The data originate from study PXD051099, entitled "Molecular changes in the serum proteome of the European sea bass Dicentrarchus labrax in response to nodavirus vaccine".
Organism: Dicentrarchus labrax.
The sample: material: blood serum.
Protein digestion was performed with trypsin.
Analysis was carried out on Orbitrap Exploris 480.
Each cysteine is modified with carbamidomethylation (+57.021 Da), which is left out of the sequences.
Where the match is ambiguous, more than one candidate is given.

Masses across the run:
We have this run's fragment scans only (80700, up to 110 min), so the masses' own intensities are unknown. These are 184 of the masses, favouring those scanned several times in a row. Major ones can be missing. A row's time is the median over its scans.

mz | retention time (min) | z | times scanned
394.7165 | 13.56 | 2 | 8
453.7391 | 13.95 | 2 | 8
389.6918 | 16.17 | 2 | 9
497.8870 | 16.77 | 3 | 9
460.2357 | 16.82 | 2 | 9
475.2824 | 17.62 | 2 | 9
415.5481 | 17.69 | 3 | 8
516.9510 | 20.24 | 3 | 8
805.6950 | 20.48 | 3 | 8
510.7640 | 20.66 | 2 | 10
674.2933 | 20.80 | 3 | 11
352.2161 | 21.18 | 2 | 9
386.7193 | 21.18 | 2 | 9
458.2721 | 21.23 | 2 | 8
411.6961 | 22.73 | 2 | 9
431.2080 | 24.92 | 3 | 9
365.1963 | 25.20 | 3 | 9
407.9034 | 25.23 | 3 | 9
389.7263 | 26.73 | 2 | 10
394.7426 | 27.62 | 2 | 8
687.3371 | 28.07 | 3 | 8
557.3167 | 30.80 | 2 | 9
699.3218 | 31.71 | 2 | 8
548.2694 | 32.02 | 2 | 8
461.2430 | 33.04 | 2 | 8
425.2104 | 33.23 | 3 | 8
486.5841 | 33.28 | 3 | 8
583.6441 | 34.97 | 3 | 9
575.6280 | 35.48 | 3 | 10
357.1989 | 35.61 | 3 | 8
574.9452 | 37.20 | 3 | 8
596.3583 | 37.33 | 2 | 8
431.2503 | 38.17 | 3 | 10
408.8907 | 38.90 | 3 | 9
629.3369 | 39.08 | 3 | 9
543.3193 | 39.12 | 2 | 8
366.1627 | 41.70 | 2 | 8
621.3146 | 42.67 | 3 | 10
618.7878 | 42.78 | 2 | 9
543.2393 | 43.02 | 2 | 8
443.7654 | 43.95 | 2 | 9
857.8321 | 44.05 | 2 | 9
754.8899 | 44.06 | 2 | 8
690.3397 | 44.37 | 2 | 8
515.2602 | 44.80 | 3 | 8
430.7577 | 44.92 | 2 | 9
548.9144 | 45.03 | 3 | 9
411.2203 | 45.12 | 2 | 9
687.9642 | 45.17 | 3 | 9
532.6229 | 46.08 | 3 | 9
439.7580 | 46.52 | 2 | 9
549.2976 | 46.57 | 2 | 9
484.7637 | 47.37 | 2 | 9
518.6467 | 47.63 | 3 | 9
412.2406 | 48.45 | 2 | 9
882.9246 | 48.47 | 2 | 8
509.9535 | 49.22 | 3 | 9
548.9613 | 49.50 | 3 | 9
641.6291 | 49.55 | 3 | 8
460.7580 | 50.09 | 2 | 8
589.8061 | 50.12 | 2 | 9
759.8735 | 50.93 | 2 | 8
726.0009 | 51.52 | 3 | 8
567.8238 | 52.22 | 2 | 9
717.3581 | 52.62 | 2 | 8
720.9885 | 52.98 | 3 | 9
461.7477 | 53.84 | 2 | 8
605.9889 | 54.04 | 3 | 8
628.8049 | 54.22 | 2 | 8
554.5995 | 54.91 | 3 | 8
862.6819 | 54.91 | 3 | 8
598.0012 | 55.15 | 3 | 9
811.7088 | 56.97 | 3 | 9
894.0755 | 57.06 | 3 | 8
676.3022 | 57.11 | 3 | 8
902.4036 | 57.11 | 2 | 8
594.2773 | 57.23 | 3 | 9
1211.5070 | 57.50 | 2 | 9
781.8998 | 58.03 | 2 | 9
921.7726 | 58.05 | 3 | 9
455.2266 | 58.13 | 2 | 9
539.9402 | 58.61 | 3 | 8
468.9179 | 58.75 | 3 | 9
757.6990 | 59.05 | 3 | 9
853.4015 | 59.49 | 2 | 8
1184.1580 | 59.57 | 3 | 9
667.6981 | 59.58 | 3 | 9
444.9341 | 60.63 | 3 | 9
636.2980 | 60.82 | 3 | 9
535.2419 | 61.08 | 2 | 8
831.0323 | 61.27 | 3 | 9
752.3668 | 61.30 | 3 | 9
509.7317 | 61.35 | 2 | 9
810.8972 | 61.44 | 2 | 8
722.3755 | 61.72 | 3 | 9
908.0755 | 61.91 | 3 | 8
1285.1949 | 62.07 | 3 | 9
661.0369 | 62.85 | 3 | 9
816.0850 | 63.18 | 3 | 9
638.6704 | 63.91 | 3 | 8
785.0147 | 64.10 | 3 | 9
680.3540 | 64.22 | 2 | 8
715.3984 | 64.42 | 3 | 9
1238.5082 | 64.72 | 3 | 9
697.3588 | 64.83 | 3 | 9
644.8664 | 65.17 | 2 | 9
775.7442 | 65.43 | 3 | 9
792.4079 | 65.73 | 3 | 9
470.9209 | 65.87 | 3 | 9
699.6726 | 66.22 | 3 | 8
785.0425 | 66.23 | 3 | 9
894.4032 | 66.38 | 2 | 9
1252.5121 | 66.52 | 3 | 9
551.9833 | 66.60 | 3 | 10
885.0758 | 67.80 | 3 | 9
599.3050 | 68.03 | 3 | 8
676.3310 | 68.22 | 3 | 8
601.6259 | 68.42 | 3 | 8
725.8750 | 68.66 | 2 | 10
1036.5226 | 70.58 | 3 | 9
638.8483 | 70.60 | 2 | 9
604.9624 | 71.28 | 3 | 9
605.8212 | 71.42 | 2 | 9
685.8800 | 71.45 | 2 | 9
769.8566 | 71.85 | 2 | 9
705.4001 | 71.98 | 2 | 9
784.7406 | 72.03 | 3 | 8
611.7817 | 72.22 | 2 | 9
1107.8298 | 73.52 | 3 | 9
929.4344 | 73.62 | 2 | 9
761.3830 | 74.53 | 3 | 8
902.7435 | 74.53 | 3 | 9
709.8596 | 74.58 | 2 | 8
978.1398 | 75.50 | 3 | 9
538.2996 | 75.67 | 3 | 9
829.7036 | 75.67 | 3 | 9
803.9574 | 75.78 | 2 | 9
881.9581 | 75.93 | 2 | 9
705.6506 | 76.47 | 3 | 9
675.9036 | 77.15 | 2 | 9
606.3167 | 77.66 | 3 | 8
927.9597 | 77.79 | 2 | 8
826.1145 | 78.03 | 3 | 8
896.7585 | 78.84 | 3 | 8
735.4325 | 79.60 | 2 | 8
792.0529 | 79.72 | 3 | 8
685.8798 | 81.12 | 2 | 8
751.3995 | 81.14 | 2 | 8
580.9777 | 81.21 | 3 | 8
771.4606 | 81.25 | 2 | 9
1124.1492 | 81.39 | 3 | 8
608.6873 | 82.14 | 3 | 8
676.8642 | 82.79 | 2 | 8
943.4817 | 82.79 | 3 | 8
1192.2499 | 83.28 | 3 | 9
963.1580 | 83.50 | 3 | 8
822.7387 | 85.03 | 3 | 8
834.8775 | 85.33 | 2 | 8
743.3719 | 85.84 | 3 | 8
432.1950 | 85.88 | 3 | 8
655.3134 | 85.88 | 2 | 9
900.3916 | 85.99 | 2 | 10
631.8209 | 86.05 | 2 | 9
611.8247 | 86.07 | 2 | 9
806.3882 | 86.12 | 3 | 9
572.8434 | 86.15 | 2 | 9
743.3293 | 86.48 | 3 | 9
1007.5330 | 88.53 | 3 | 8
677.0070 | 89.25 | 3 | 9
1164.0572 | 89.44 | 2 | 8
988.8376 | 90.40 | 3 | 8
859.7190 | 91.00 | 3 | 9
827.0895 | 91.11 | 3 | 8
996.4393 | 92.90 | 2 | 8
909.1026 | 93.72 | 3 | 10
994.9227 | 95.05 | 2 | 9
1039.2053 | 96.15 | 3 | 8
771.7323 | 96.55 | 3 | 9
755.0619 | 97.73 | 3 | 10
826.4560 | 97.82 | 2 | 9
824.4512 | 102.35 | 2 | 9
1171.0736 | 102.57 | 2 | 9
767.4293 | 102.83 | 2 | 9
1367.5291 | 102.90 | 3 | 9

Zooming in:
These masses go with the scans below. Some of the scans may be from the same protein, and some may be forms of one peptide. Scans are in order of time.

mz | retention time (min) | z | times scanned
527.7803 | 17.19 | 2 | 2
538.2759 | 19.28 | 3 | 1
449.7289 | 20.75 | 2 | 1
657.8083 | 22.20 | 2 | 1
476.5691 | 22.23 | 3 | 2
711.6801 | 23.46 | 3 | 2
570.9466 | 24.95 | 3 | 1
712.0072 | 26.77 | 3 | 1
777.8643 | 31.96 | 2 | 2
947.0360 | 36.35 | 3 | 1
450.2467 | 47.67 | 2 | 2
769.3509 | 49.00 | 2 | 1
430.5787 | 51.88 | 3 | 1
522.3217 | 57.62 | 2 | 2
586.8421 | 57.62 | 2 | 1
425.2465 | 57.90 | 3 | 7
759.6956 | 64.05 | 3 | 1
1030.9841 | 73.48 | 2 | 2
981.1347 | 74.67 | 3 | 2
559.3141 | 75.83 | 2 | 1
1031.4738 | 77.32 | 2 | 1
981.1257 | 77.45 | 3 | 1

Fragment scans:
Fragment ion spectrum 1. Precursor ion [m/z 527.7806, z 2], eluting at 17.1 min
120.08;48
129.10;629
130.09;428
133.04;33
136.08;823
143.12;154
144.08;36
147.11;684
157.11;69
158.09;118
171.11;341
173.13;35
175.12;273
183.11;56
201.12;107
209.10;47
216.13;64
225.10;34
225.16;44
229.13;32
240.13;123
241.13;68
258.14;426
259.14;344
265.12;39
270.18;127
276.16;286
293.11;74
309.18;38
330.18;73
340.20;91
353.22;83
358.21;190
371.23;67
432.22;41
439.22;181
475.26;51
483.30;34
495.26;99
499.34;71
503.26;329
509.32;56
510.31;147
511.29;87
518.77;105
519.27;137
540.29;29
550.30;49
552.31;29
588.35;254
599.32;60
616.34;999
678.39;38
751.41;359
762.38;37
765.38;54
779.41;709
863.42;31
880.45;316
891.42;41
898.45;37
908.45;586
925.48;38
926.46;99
Ions assigned:
616.34 b6
136.08 Y immonium
779.41 b7
147.11 y1
129.10 y1-H2O
908.45 b8
130.09 y1-NH3
258.14 y2-H2O
751.41 a7
503.26 b5
880.45 a8
276.16 y2
588.35 a6
439.22 y3
519.27 prec-NH3^2+
518.77 prec-H2O^2+
293.11 internal YE
599.32 b6-NH3
475.26 a5
432.22 b4
891.42 b8-NH3
265.12 internal YE-CO
762.38 b7-NH3
898.45 y8
552.31 y4
Proposed sequence: RSSTALYEK
Reliability: 99%

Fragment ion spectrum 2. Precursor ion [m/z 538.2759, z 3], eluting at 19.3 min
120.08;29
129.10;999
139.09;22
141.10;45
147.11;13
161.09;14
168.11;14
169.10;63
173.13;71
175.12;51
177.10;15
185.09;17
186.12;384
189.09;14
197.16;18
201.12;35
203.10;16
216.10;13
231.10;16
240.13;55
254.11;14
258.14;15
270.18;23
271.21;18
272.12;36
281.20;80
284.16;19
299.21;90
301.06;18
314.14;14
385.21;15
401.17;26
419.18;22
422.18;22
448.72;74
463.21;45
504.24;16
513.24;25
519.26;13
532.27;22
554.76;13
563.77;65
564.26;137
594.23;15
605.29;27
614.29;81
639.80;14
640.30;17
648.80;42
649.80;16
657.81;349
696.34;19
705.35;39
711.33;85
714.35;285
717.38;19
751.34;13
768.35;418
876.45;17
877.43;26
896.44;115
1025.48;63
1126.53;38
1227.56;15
Ions assigned:
768.35 y6
186.12 b2
657.81 y11^2+
714.35 y12^2+
564.26 y4
896.44 y7
299.21 b3
711.33 y5
614.29 y10^2+
281.20 b3-H2O
448.72 y7^2+
173.13 internal IS-CO
563.77 y9^2+
169.10 b2-NH3
1025.48 y8
240.13 internal EK-H2O
175.12 y1
463.21 y3
141.10 b3-H2O^2+
648.80 y11-H2O^2+
705.35 y12-H2O^2+
1126.53 y9
201.12 internal IS
120.08 F immonium
605.29 y10-H2O^2+
513.24 y8^2+
419.18 internal STTE
717.38 b7
271.21 a3
185.09 internal TT-H2O
203.10 internal TT
504.24 y8-H2O^2+
231.10 internal TE
258.14 internal EK
189.09 internal ST
161.09 internal ST-CO
168.11 b2-H2O
554.76 y9-H2O^2+
Proposed sequence: GKISTTEKGFTCQR
Reliability: 99%

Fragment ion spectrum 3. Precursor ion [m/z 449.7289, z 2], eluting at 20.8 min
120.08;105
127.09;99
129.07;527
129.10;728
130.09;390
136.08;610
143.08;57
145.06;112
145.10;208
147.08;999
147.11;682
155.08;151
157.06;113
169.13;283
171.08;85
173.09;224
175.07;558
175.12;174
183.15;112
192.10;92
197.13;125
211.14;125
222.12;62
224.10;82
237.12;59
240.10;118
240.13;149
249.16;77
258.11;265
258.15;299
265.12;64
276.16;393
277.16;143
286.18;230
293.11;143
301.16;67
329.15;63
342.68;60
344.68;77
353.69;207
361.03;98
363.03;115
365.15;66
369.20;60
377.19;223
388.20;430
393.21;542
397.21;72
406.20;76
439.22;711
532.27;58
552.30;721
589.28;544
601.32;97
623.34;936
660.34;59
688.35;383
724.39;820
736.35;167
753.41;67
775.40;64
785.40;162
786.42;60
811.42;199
Against scan 1, the neutral mass is about 156.10 Da lighter. Shared peaks include that scan's y1, y2, y3 and y4.
Ions assigned:
147.08 a2
623.34 y5
724.39 y6
129.10 y1-H2O
552.30 y4
439.22 y3
147.11 y1
136.08 Y immonium
175.07 b2
276.16 y2
130.09 y1-NH3
258.15 y2-H2O
258.11 b3-H2O
286.18 internal TAL
173.09 internal TA
145.10 internal TA-CO
353.69 y6-H2O^2+
811.42 y7
155.08 internal TA-H2O
277.16 internal LY
293.11 internal YE
157.06 b2-H2O
249.16 internal LY-CO
406.20 internal LYE
397.21 y7-H2O^2+
265.12 internal YE-CO
329.15 b4-H2O
Proposed sequence: SSTALYEK
Reliability: 99%
Further peaks fit a co-eluting peptide: LPVGYHGR (2+), giving y1 175.12, b2 211.14, y3 369.20, y5 589.28, y6 688.35, y7 785.40

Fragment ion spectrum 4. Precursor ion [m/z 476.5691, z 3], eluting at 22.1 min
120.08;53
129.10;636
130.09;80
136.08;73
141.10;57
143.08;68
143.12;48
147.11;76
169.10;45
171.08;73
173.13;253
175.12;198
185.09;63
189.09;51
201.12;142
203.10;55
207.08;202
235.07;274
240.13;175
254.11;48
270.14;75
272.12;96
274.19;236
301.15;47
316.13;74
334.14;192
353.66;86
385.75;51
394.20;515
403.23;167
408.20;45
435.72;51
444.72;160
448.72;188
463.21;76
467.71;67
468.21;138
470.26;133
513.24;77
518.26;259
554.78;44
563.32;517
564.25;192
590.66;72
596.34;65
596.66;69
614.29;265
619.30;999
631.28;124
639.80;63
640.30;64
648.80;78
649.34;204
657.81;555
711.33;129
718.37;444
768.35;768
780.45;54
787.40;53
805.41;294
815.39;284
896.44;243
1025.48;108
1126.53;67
Relative to scan 2, this peptide measures about 185.12 Da lighter. The peaks in common include that scan's y6, y7, y7^2+, y8, y8^2+, y9, y10^2+ and y11^2+.
Ions assigned:
768.35 y6
657.81 y11^2+
614.29 y10^2+
173.13 a2
896.44 y7
175.12 y1
564.25 y4
448.72 y7^2+
201.12 b2
711.33 y5
1025.48 y8
648.80 y11-H2O^2+
513.24 y8^2+
463.21 y3
1126.53 y9
120.08 F immonium
Proposed sequence: ISTTEKGFTCQR
Reliability: 99%
Further peaks fit a co-eluting peptide: M(ox)SVTDEVR (2+), giving b2 235.07, y2 274.19, b3 334.14, y3 403.23, y4 518.26, y5 619.30, y6 718.37, y7 805.41

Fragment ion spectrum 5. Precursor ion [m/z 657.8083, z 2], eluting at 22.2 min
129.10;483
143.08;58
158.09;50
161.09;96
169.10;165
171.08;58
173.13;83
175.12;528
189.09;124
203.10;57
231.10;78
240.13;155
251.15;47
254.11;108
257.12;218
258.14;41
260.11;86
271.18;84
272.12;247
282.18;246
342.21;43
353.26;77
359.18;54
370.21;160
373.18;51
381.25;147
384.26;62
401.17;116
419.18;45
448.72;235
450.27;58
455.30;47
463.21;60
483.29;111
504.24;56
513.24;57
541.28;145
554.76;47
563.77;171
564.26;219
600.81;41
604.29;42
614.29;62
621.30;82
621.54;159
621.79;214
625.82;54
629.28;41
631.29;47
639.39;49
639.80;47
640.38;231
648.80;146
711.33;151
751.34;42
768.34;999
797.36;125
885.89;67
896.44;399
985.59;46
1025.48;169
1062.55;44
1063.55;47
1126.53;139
Against scan 4, the neutral mass is about 113.08 Da lighter. Shared peaks include that scan's y4, y5, y6, y7, y7^2+, y8, y9 and y10^2+.
Ions assigned:
768.34 y6
175.12 y1
896.44 y7
272.12 b3-H2O
448.72 y7^2+
564.26 y4
563.77 y9^2+
1025.48 y8
240.13 internal EK-H2O
711.33 y5
648.80 prec-H2O^2+
1126.53 y9
189.09 b2
401.17 b4-H2O
161.09 a2
231.10 internal TE
614.29 y10^2+
463.21 y3
171.08 b2-H2O
203.10 internal TT
504.24 y8-H2O^2+
158.09 y1-NH3
554.76 y9-H2O^2+
419.18 b4
604.29 b6
258.14 internal EK
Proposed sequence: STTEKGFTCQR
Reliability: 99%

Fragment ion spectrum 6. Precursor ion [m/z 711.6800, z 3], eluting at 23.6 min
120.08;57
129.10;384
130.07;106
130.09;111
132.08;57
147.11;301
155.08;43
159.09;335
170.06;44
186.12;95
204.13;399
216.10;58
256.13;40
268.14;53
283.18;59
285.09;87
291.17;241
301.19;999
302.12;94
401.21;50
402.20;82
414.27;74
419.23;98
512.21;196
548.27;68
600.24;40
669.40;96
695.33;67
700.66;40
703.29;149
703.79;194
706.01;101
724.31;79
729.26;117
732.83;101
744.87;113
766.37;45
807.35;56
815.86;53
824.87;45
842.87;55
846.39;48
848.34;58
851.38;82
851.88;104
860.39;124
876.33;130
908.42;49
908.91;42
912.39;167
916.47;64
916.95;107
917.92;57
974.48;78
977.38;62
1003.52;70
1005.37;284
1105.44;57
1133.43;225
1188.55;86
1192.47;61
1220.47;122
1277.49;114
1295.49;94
Ions assigned:
301.19 y3
204.13 y2
129.10 y1-H2O
159.09 W immonium
147.11 y1
860.39 b15^2+
744.87 y14^2+
130.09 y1-NH3
851.88 b15-NH3^2+
732.83 b12^2+
706.01 prec-NH3^3+
669.40 y7
186.12 y2-H2O
302.12 b2
851.38 b15-H2O^2+
724.31 b12-NH3^2+
414.27 y4
1003.52 y10
916.47 y17^2+
283.18 y3-H2O
216.10 internal SQ
815.86 b14-H2O^2+
908.42 b16-NH3^2+
824.87 b14^2+
155.08 internal PG
256.13 internal PSA
Proposed sequence: WDSQKPHNHGYNPSALPGK
Reliability: 99%

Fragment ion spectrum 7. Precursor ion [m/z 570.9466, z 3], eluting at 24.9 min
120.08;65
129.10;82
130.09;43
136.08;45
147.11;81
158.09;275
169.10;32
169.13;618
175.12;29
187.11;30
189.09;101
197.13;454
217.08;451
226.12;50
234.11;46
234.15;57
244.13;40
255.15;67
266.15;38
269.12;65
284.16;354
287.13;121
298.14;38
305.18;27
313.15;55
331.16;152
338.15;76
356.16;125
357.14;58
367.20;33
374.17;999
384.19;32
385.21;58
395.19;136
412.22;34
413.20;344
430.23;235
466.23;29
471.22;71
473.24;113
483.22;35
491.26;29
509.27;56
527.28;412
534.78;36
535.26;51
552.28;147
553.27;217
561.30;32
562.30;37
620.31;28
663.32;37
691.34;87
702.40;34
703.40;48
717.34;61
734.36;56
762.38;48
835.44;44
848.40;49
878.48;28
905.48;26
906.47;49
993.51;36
Ions assigned:
691.34 y6
129.10 y1-H2O
147.11 y1
717.34 b6-NH3
734.36 b6
848.40 b7
762.38 y7
136.08 Y immonium
130.09 y1-NH3
663.32 b5
466.23 b8-H2O^2+
491.26 y4
620.31 y5
Proposed sequence: RQQYSANTAAECAIK
Reliability: 90%

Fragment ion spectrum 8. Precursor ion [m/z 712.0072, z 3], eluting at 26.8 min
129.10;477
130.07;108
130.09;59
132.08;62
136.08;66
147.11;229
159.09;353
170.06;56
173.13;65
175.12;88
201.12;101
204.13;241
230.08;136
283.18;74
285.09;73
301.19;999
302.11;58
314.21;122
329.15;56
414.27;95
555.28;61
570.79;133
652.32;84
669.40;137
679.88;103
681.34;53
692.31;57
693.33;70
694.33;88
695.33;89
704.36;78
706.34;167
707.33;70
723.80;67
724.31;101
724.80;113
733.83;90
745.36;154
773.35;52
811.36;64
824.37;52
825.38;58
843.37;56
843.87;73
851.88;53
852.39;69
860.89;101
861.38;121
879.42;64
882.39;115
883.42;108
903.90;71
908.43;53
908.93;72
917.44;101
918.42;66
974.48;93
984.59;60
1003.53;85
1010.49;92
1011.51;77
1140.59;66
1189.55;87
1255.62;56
Relative to scan 6, this peptide measures about 0.98 Da heavier. Recurring here: scan 6's b2, y1, y2, y3, y4, y7 and y10. Shifted by that mass, divided by the ion's charge: scan 6's b14^2+ to 825.38, b15^2+ to 860.89, y14^2+ to 745.36.
Ions assigned:
301.19 y3
129.10 y1-H2O
159.09 W immonium
204.13 y2
147.11 y1
706.34 prec-NH3^3+
745.36 y14^2+
669.40 y7
570.79 y11^2+
861.38 b15^2+ isotope
724.80 b12-NH3^2+
724.31 b12-H2O^2+
860.89 b15^2+
414.27 y4
974.48 y18^2+
1003.53 y10
283.18 y3-H2O
908.93 b16-NH3^2+
852.39 b15-H2O^2+ isotope
136.08 Y immonium
1140.59 y11
879.42 b7
130.09 y1-NH3
825.38 b14^2+
302.11 b2
1255.62 y12
908.43 b16-H2O^2+
851.88 b15-H2O^2+
Proposed sequence: WDSQKPHN(deam)HGYNPSALPGK
Reliability: 98%

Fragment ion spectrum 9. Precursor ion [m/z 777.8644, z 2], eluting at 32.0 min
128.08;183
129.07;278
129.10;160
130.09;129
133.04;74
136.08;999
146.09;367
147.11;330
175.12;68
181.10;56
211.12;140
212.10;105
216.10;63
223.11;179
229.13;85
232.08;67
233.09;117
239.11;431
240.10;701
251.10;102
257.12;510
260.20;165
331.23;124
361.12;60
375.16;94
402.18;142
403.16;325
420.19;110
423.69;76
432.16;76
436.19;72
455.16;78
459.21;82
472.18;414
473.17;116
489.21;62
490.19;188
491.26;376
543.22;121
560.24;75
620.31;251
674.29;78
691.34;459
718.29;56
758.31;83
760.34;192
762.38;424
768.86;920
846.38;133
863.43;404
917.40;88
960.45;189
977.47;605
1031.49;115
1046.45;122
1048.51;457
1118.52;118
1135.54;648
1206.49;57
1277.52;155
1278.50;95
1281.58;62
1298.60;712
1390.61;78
Compared with scan 7, the neutral mass is about 156.10 Da lighter. Recurring here: scan 7's y1, y4, y5, y6 and y7.
Ions assigned:
136.08 Y immonium
768.86 prec-H2O^2+
1298.60 y12
240.10 b2-NH3
1135.54 y11
977.47 y9
257.12 b2
691.34 y6
1048.51 y10
239.11 b2-H2O
762.38 y7
863.43 y8
491.26 y4
147.11 y1
403.16 b3-NH3
620.31 y5
960.45 y9-NH3
490.19 b4-NH3
223.11 internal YS-CO
260.20 y2
129.10 y1-H2O
1277.52 b12-H2O
402.18 b3-H2O
846.38 b8-H2O
130.09 y1-NH3
331.23 y3
1046.45 b10-H2O
1118.52 y11-NH3
233.09 internal YS-H2O
1031.49 y10-NH3
420.19 b3
251.10 internal YS
1278.50 b12-NH3
917.40 b9-H2O
229.13 a2
674.29 b6-H2O
1390.61 b13-H2O
432.16 internal AAEC
560.24 b5-H2O
133.04 C(cam) immonium
232.08 internal CA
216.10 internal NT
489.21 b4-H2O
1281.58 y12-NH3
361.12 internal AEC
1206.49 b11-H2O
Proposed sequence: QQYSANTAAECAIK
Reliability: 99%

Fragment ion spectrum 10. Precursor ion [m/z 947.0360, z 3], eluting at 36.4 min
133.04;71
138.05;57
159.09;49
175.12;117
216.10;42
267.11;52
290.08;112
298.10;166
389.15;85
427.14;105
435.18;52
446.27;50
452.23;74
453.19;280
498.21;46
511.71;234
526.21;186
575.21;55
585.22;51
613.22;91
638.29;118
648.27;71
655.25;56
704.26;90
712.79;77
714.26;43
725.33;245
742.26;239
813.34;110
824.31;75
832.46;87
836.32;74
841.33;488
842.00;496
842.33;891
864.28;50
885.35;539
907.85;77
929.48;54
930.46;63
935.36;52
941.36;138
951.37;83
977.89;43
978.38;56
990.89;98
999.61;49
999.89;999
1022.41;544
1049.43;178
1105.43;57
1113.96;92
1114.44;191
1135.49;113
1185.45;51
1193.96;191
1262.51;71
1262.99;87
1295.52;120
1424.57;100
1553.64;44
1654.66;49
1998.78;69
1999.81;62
Ions assigned:
999.89 y16^2+
1022.41 y8
885.35 y7
841.33 b6
453.19 b3
725.33 y6
742.26 b5
511.71 y8^2+
1193.96 y19^2+
526.21 internal HCEV
1049.43 y17^2+
298.10 internal HC
941.36 prec-NH3^3+
1295.52 y10
638.29 y5
175.12 y1
1135.49 y9
290.08 internal CE
813.34 a6
427.14 internal EHC
1424.57 y11
990.89 y16-H2O^2+
1113.96 y18^2+
613.22 b4
704.26 internal PSCTEE
389.15 internal CEV
951.37 y15^2+
907.85 y14^2+
712.79 y11^2+
452.23 y3
648.27 y10^2+
133.04 C(cam) immonium
1998.78 y16
1105.43 y18-NH3^2+
575.21 internal PSCTE
267.11 internal EH
435.18 b3-H2O
585.22 a4
1185.45 b9
1654.66 y13
159.09 W immonium
498.21 internal IHCS
714.26 a5
977.89 b15^2+
Proposed sequence: WEHCEVPSCTEECIHCSGENYR
Reliability: 99%

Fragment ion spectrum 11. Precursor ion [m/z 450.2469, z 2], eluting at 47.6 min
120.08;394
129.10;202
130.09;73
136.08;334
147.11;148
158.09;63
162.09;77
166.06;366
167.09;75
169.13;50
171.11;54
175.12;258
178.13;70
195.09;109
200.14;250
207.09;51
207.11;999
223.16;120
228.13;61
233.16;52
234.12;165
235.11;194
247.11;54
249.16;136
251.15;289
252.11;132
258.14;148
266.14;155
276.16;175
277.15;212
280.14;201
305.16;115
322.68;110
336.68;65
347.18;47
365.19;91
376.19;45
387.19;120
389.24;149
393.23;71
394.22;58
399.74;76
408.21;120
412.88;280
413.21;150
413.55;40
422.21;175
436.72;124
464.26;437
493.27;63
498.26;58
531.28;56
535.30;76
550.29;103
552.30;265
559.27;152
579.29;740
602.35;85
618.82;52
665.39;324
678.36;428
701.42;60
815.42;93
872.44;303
Ions assigned:
207.11 a2
120.08 F immonium
136.08 Y immonium
665.39 y5
552.30 y4
129.10 y1-H2O
235.11 b2
276.16 y2
389.24 y3
258.14 y2-H2O
147.11 y1
130.09 y1-NH3
Proposed sequence: SFIYIEK
Reliability: 99%

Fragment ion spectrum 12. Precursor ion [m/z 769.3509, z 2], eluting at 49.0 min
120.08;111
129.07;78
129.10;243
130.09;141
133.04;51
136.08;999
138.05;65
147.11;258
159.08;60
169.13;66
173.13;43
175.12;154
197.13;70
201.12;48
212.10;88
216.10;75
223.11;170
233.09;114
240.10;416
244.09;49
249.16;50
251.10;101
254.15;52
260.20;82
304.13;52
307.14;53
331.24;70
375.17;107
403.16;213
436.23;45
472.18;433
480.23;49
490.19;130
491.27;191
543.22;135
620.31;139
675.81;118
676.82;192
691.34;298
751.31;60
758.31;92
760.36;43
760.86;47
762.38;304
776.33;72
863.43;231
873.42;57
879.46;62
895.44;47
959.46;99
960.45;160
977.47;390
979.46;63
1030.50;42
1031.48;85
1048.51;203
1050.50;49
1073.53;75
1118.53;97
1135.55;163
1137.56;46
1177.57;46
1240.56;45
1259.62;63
Against scan 9, this peptide measures about 17.03 Da lighter. Shared peaks include scan 9's y4, y5, y6, y7, y8, y9, y10 and y11. Shifted by that mass: scan 9's b2 to 240.10, b3 to 403.16.
Ions assigned:
136.08 Y immonium
472.18 b4-H2O
240.10 b2
977.47 y9
762.38 y7
691.34 y6
147.11 y1
129.10 y1-H2O
863.43 y8
403.16 b3
1048.51 y10
491.27 y4
223.11 internal YS-CO
1135.55 y11
960.45 y9-NH3
130.09 y1-NH3
620.31 y5
543.22 b5-H2O
490.19 b4
233.09 internal YS-H2O
375.17 a3
251.10 internal YS
959.46 y9-H2O
1118.53 y11-NH3
758.31 b7-H2O
212.10 a2
1031.48 y10-NH3
260.20 y2
216.10 internal NT
776.33 b7
331.24 y3
159.08 internal SA
133.04 C(cam) immonium
480.23 y9-H2O^2+
1030.50 y10-H2O
Proposed sequence: (pyro)-QQYSANTAAECAIK
Reliability: 99%

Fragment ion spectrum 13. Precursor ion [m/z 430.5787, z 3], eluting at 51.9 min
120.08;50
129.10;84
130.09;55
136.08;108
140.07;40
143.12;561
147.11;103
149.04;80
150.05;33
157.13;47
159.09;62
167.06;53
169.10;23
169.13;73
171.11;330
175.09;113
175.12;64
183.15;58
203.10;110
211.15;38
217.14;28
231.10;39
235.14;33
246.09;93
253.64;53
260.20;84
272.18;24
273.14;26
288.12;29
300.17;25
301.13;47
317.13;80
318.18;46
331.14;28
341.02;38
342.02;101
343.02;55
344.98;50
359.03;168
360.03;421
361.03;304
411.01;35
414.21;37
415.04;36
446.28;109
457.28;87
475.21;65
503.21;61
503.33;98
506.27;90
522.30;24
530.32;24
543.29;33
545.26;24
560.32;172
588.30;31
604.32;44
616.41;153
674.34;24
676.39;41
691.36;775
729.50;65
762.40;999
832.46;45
Ions assigned:
616.41 y5
203.10 a2
503.33 y4
457.28 y7-H2O^2+
729.50 y6
175.12 y1
159.09 W immonium
231.10 b2
288.12 b3
530.32 y9^2+
Proposed sequence: TEGAW(ox)ILSLKR
Reliability: 40%
Not ruled out: something else (confidence 60%)

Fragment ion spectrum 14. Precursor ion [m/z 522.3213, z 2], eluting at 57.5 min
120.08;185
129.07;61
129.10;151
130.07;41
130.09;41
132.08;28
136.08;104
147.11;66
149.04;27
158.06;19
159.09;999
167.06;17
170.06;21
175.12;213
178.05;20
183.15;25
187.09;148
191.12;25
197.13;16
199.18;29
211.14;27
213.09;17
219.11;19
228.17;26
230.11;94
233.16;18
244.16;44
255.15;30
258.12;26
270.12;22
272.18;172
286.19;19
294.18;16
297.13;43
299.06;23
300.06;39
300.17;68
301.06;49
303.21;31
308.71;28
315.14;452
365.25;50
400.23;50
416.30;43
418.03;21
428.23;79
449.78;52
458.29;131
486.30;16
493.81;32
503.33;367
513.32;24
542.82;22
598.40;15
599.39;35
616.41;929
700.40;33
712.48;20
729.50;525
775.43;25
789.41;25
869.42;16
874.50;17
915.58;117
Ions assigned:
159.09 W immonium
616.41 y5
729.50 y6
315.14 b3
503.33 y4
175.12 y1
272.18 internal WI-CO
458.29 y7^2+
915.58 y7
428.23 b4
300.17 internal WI
129.07 b2
449.78 y7-NH3^2+
400.23 a4
365.25 y6^2+
416.30 y3
297.13 b3-H2O
599.39 y5-NH3
493.81 y8^2+
303.21 y2
308.71 y5^2+
258.12 internal AW
513.32 prec-H2O^2+
712.48 y6-NH3
286.19 y2-NH3
486.30 y4-NH3
598.40 y5-H2O
Proposed sequence: GAWILSLKR
Reliability: 99%

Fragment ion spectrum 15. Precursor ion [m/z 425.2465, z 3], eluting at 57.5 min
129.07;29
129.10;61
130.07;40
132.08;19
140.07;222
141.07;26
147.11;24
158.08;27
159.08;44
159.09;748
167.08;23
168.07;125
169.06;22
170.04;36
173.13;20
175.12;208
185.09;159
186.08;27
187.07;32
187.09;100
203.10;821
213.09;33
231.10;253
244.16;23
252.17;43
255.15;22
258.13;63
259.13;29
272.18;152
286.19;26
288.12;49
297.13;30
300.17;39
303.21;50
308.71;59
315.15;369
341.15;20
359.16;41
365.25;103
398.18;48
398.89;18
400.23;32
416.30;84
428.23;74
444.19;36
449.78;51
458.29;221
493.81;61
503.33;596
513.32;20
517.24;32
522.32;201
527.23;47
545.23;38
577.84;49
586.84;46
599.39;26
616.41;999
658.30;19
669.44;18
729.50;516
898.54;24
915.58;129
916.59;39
Relative to scan 14, the neutral mass is about 230.09 Da heavier. Shared peaks include scan 14's y4, y5, y5^2+, y6, y6^2+, y7, y7^2+ and y8^2+. Moved by the same mass: that scan's b2 to 359.16 (b4 here), b3 to 545.23 (b5 here).
Ions assigned:
616.41 y5
203.10 a2
159.09 W immonium
503.33 y4
729.50 y6
315.15 internal GAW
231.10 b2
458.29 y7^2+
175.12 y1
522.32 y9^2+
915.58 y7
365.25 y6^2+
416.30 y3
428.23 internal GAWI
493.81 y8^2+
308.71 y5^2+
449.78 y7-NH3^2+
303.21 y2
288.12 b3
577.84 y10-H2O^2+
527.23 b5-H2O
586.84 y10^2+
159.08 internal EG-CO
252.17 y4^2+
359.16 b4
545.23 b5
444.19 internal EGAW
213.09 b2-H2O
517.24 a5
187.07 internal EG
129.07 internal GA
599.39 y5-NH3
286.19 y2-NH3
898.54 y7-NH3
169.06 internal EG-H2O
513.32 y9-H2O^2+
341.15 b4-H2O
Proposed sequence: TEGAWILSLKR
Reliability: 99%

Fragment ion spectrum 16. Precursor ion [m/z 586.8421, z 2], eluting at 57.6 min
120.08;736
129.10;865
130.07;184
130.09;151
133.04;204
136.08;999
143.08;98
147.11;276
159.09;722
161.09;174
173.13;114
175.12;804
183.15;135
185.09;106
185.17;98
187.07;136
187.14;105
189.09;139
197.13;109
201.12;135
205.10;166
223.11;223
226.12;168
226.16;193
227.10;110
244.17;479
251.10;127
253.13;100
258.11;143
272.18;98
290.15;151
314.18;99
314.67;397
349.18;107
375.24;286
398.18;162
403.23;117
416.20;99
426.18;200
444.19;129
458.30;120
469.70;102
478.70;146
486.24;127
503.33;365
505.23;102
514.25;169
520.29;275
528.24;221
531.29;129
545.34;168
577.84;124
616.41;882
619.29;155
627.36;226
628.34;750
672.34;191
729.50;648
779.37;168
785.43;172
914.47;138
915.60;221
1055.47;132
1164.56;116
Compared with scan 15, this peptide measures about 101.05 Da lighter. The peaks in common include that scan's y1, y4, y5, y6 and y7^2+. Shifted by that mass: scan 15's b3 to 187.07 (b2 here), b4 to 258.11 (b3 here), b5 to 444.19 (b4 here).
Ions assigned:
616.41 y5
175.12 y1
159.09 W immonium
729.50 y6
503.33 y4
426.18 b4-H2O
258.11 b3
187.07 b2
444.19 b4
577.84 prec-H2O^2+
458.30 y7^2+
416.20 a4
Proposed sequence: EGAWILSLKR
Reliability: 99%

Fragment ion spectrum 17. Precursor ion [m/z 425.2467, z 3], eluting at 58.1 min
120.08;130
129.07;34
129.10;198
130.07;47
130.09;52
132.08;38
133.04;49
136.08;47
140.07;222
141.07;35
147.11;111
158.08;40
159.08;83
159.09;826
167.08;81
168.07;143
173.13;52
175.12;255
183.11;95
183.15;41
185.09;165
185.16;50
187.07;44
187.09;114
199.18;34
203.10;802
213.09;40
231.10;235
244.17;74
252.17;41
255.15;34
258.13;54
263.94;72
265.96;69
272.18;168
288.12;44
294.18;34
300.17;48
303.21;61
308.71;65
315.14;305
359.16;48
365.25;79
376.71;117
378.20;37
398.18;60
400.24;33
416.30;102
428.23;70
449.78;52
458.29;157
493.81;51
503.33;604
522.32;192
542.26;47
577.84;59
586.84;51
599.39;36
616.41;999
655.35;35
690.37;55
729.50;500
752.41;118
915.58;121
The same precursor as scan 15. The peaks in common include scan 15's y5^2+, y6, y6^2+, y7, y7^2+, y8^2+, y9^2+ and y10^2+.
Ions assigned:
616.41 y5
159.09 W immonium
203.10 a2
503.33 y4
729.50 y6
315.14 internal GAW
175.12 y1
231.10 b2
522.32 y9^2+
272.18 internal WI-CO
458.29 y7^2+
915.58 y7
416.30 y3
159.08 internal EG-CO
365.25 y6^2+
428.23 internal GAWI
308.71 y5^2+
303.21 y2
577.84 y10-H2O^2+
449.78 y7-NH3^2+
493.81 y8^2+
586.84 y10^2+
359.16 b4
300.17 internal WI
187.07 internal EG
288.12 b3
252.17 y4^2+
213.09 b2-H2O
129.07 internal GA
Proposed sequence: TEGAWILSLKR
Reliability: 99%

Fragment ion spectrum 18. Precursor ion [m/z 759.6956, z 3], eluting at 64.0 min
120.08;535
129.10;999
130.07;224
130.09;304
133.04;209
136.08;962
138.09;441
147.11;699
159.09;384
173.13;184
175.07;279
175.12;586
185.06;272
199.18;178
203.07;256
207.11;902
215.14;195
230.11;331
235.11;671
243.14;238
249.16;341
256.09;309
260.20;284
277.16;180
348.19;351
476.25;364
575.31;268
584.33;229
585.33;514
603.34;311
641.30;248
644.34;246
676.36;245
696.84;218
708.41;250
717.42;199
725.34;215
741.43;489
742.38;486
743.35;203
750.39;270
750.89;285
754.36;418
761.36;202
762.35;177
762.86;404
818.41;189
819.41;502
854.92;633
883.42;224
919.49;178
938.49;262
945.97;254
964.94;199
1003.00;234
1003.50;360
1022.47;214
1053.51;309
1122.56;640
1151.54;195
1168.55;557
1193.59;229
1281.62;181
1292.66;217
Ions assigned:
129.10 y1-H2O
136.08 Y immonium
207.11 a2
147.11 y1
235.11 b2
120.08 F immonium
159.09 W immonium
476.25 y5
348.19 b3
230.11 y5-NH3^2+
130.09 y1-NH3
575.31 y6
676.36 y7
1022.47 y9
133.04 C(cam) immonium
Proposed sequence: SFIYIEKDQECWTVGANSK via the M+2 peak
Reliability: 70%
Not ruled out: SFIYIEKDQ(deam)ECWTVGANSK via the M+1 peak (confidence 20%)
Deamidation and a 13C precursor both add about 1 Da.

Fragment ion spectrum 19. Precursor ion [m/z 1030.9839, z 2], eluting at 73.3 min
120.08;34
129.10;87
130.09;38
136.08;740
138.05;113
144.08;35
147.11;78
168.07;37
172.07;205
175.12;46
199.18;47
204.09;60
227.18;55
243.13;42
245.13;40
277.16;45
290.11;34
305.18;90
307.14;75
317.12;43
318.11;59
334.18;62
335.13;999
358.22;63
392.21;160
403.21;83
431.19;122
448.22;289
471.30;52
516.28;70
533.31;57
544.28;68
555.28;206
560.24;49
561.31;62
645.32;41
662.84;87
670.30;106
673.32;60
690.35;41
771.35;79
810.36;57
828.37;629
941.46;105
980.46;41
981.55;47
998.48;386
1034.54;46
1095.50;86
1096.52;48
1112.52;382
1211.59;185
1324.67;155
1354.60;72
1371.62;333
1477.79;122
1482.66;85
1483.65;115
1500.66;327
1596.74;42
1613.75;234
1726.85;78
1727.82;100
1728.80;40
Ions assigned:
335.13 b3
136.08 Y immonium
828.37 y8
998.48 y10
1112.52 y11
1371.62 y13
1500.66 y14
448.22 b4
1613.75 y15
555.28 y5
172.07 b2
1211.59 y12
392.21 y4
431.19 b4-NH3
1483.65 y14-NH3
670.30 y6
941.46 y9
305.18 y3
129.10 y1-H2O
1095.50 y11-NH3
1482.66 y14-H2O
771.35 y7
147.11 y1
307.14 a3
1354.60 y13-NH3
544.28 b5-NH3
334.18 internal GYL
561.31 b5
673.32 b6-NH3
318.11 b3-NH3
810.36 y8-H2O
533.31 a5
227.18 internal LL
199.18 internal LL-CO
277.16 internal YL
317.12 b3-H2O
243.13 internal LE
980.46 y10-H2O
690.35 b6
130.09 y1-NH3
144.08 a2
Proposed sequence: NGYLLECVNGIGTDYSGTK
Reliability: 99%

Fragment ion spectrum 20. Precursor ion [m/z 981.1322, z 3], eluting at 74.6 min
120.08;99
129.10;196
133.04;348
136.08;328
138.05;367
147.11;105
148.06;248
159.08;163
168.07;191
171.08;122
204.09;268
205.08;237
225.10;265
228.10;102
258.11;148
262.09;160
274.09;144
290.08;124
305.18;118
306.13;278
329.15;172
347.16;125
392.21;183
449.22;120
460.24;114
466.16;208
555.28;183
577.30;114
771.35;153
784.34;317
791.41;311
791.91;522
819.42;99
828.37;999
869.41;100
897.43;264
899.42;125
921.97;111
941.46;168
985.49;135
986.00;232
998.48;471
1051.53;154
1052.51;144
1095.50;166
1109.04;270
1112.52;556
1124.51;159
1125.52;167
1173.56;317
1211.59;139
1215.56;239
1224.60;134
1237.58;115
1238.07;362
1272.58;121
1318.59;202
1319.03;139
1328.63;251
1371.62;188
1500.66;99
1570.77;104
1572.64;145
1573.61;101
Relative to scan 19, the neutral mass is about 880.42 Da heavier. Shared peaks include that scan's y7, y8, y9, y10, y11, y12, y13 and y14. Moved by the same mass: scan 19's b3 to 1215.56 (b11 here), b4 to 1328.63 (b12 here), b6 to 1570.77 (b14 here).
Ions assigned:
828.37 y8
1112.52 y11
998.48 y10
133.04 C(cam) immonium
136.08 Y immonium
1328.63 b12
1215.56 b11
129.10 y1-H2O
1371.62 y13
555.28 y5
392.21 y4
329.15 b4-H2O
941.46 y9
771.35 y7
258.11 b3-H2O
1211.59 y12
347.16 b4
305.18 y3
460.24 b5
147.11 y1
1570.77 b14
1500.66 y14
Proposed sequence: SSTALYEKN(deam)GYLLECVNGIGTDYSGTK
Reliability: 90%

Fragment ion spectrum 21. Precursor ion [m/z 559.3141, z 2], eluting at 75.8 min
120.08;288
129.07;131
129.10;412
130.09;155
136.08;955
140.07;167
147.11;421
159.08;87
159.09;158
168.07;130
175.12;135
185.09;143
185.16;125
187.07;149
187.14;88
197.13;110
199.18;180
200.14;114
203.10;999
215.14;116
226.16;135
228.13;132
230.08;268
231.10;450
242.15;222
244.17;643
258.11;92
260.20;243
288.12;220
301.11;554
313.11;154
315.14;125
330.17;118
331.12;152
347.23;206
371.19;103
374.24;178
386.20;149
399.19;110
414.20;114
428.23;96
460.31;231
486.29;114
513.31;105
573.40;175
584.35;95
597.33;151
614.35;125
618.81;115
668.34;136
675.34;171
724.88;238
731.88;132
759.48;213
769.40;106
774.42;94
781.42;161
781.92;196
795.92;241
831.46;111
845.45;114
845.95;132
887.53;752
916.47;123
Relative to scan 15, this peptide measures about 156.10 Da lighter. Recurring here: scan 15's b2 and b3. Shifted by that mass: that scan's y2 to 147.11 (y1 here), y3 to 260.20 (y2 here), y4 to 347.23 (y3 here), y5 to 460.31 (y4 here), y6 to 573.40 (y5 here).
Ions assigned:
203.10 a2
887.53 y8
231.10 b2
147.11 y1
129.10 y1-H2O
260.20 y2
460.31 y4
288.12 b3
759.48 y6
347.23 y3
573.40 y5
159.09 W immonium
130.09 y1-NH3
315.14 internal GAW
428.23 internal GAWI
258.11 internal EGA
Proposed sequence: TEGAWILSLK
Reliability: 99%

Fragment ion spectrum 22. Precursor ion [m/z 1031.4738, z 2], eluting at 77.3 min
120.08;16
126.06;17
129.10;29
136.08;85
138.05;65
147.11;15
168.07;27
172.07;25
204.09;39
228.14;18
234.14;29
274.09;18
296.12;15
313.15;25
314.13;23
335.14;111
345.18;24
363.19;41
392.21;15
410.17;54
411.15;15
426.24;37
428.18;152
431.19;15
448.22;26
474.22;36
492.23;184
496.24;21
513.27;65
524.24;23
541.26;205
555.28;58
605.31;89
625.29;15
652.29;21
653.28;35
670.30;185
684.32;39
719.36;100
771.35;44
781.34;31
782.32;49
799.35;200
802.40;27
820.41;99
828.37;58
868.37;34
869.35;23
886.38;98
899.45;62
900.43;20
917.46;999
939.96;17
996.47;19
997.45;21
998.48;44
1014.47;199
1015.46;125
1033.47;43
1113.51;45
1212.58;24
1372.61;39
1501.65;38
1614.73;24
Against scan 19, this peptide measures about 0.98 Da heavier. Recurring here: that scan's b4, y1, y4, y5, y6, y7, y8 and y10. Shifted by that mass: scan 19's y11 to 1113.51, y12 to 1212.58, y13 to 1372.61, y14 to 1501.65, y15 to 1614.73.
Ions assigned:
670.30 y6
335.14 b3
136.08 Y immonium
828.37 y8
555.28 y5
1113.51 y11
998.48 y10
771.35 y7
1372.61 y13
1501.65 y14
653.28 y6-NH3
129.10 y1-H2O
448.22 b4
172.07 b2
1212.58 y12
1614.73 y15
652.29 y6-H2O
228.14 internal GIG
147.11 y1
392.21 y4
431.19 b4-NH3
Proposed sequence: NGYLLECVN(deam)GIGTDYSGTK
Reliability: 99%

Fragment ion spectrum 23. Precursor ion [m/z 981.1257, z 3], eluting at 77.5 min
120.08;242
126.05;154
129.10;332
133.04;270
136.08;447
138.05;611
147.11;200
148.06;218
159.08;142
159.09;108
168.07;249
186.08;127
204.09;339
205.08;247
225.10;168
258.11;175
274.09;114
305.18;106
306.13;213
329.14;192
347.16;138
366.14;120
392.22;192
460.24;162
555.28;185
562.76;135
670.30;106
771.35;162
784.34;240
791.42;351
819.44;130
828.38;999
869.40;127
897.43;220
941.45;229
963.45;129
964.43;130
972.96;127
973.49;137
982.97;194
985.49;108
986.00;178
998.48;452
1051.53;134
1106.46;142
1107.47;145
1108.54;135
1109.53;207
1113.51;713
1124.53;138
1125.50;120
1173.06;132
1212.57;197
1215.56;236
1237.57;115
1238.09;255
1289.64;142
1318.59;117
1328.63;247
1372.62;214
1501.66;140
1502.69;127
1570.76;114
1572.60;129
Same precursor as scan 20, but 3 min later. A modification may sit on another residue here, which would move the fragments between the two sites. The peaks in common include that scan's y1, y3, y4, y5, y7, y8, y9 and y10.
Ions assigned:
828.38 y8
1113.51 y11
998.48 y10
136.08 Y immonium
129.10 y1-H2O
133.04 C(cam) immonium
941.45 y9
1372.62 y13
147.11 y1
1212.57 y12
329.14 b4-H2O
392.22 y4
555.28 y5
258.11 b3-H2O
771.35 y7
460.24 b5
1501.66 y14
347.16 b4
963.45 b17-H2O^2+
670.30 y6
305.18 y3
Proposed sequence: SSTALYEKNGYLLECVN(deam)GIGTDYSGTK
Reliability: 75%
Not ruled out: SSTALYEKN(deam)GYLLECVNGIGTDYSGTK (confidence 20%)
The fragments leave the site open.

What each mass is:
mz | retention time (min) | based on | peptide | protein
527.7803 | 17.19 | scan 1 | RSSTALYEK | plg
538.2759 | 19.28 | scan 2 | GKISTTEKGFTCQR | plg
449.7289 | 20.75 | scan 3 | SSTALYEK | plg
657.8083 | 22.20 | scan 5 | STTEKGFTCQR | plg
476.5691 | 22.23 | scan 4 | ISTTEKGFTCQR | plg
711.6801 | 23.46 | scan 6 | WDSQKPHNHGYNPSALPGK | plg
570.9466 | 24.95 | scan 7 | RQQYSANTAAECAIK | plg
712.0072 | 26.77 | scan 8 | WDSQKPHN(deam)HGYNPSALPGK | plg
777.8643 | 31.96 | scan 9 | QQYSANTAAECAIK | plg
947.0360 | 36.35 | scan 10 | WEHCEVPSCTEECIHCSGENYR | plg
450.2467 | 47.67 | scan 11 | SFIYIEK | plg
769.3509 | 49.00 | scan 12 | (pyro)-QQYSANTAAECAIK | plg
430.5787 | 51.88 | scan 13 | TEGAW(ox)ILSLKR (only a guess) | plg, if the peptide is right
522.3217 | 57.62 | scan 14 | GAWILSLKR | plg
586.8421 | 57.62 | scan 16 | EGAWILSLKR | plg
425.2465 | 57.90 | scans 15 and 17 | TEGAWILSLKR | plg
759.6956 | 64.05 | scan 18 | SFIYIEKDQECWTVGANSK via the M+2 peak (uncertain) | plg
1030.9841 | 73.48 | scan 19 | NGYLLECVNGIGTDYSGTK | plg
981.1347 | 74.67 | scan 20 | SSTALYEKN(deam)GYLLECVNGIGTDYSGTK | plg
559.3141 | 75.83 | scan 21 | TEGAWILSLK | plg
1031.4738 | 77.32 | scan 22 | NGYLLECVN(deam)GIGTDYSGTK | plg
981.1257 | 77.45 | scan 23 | SSTALYEKNGYLLECVN(deam)GIGTDYSGTK (site uncertain) | plg

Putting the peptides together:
- Scans 1, 2, 3, 4, 5, 6, 7, 8, 9, 10, 11, 12, 14, 15, 16, 17, 18, 19, 20, 21, 22 and 23: 17 peptides of Plasminogen (plg, A0A8C4EQB9). These scans cover residues 24-48, 59-77, 84-111 and 169-223 of its 805 residues. Scan 13 may belong here too.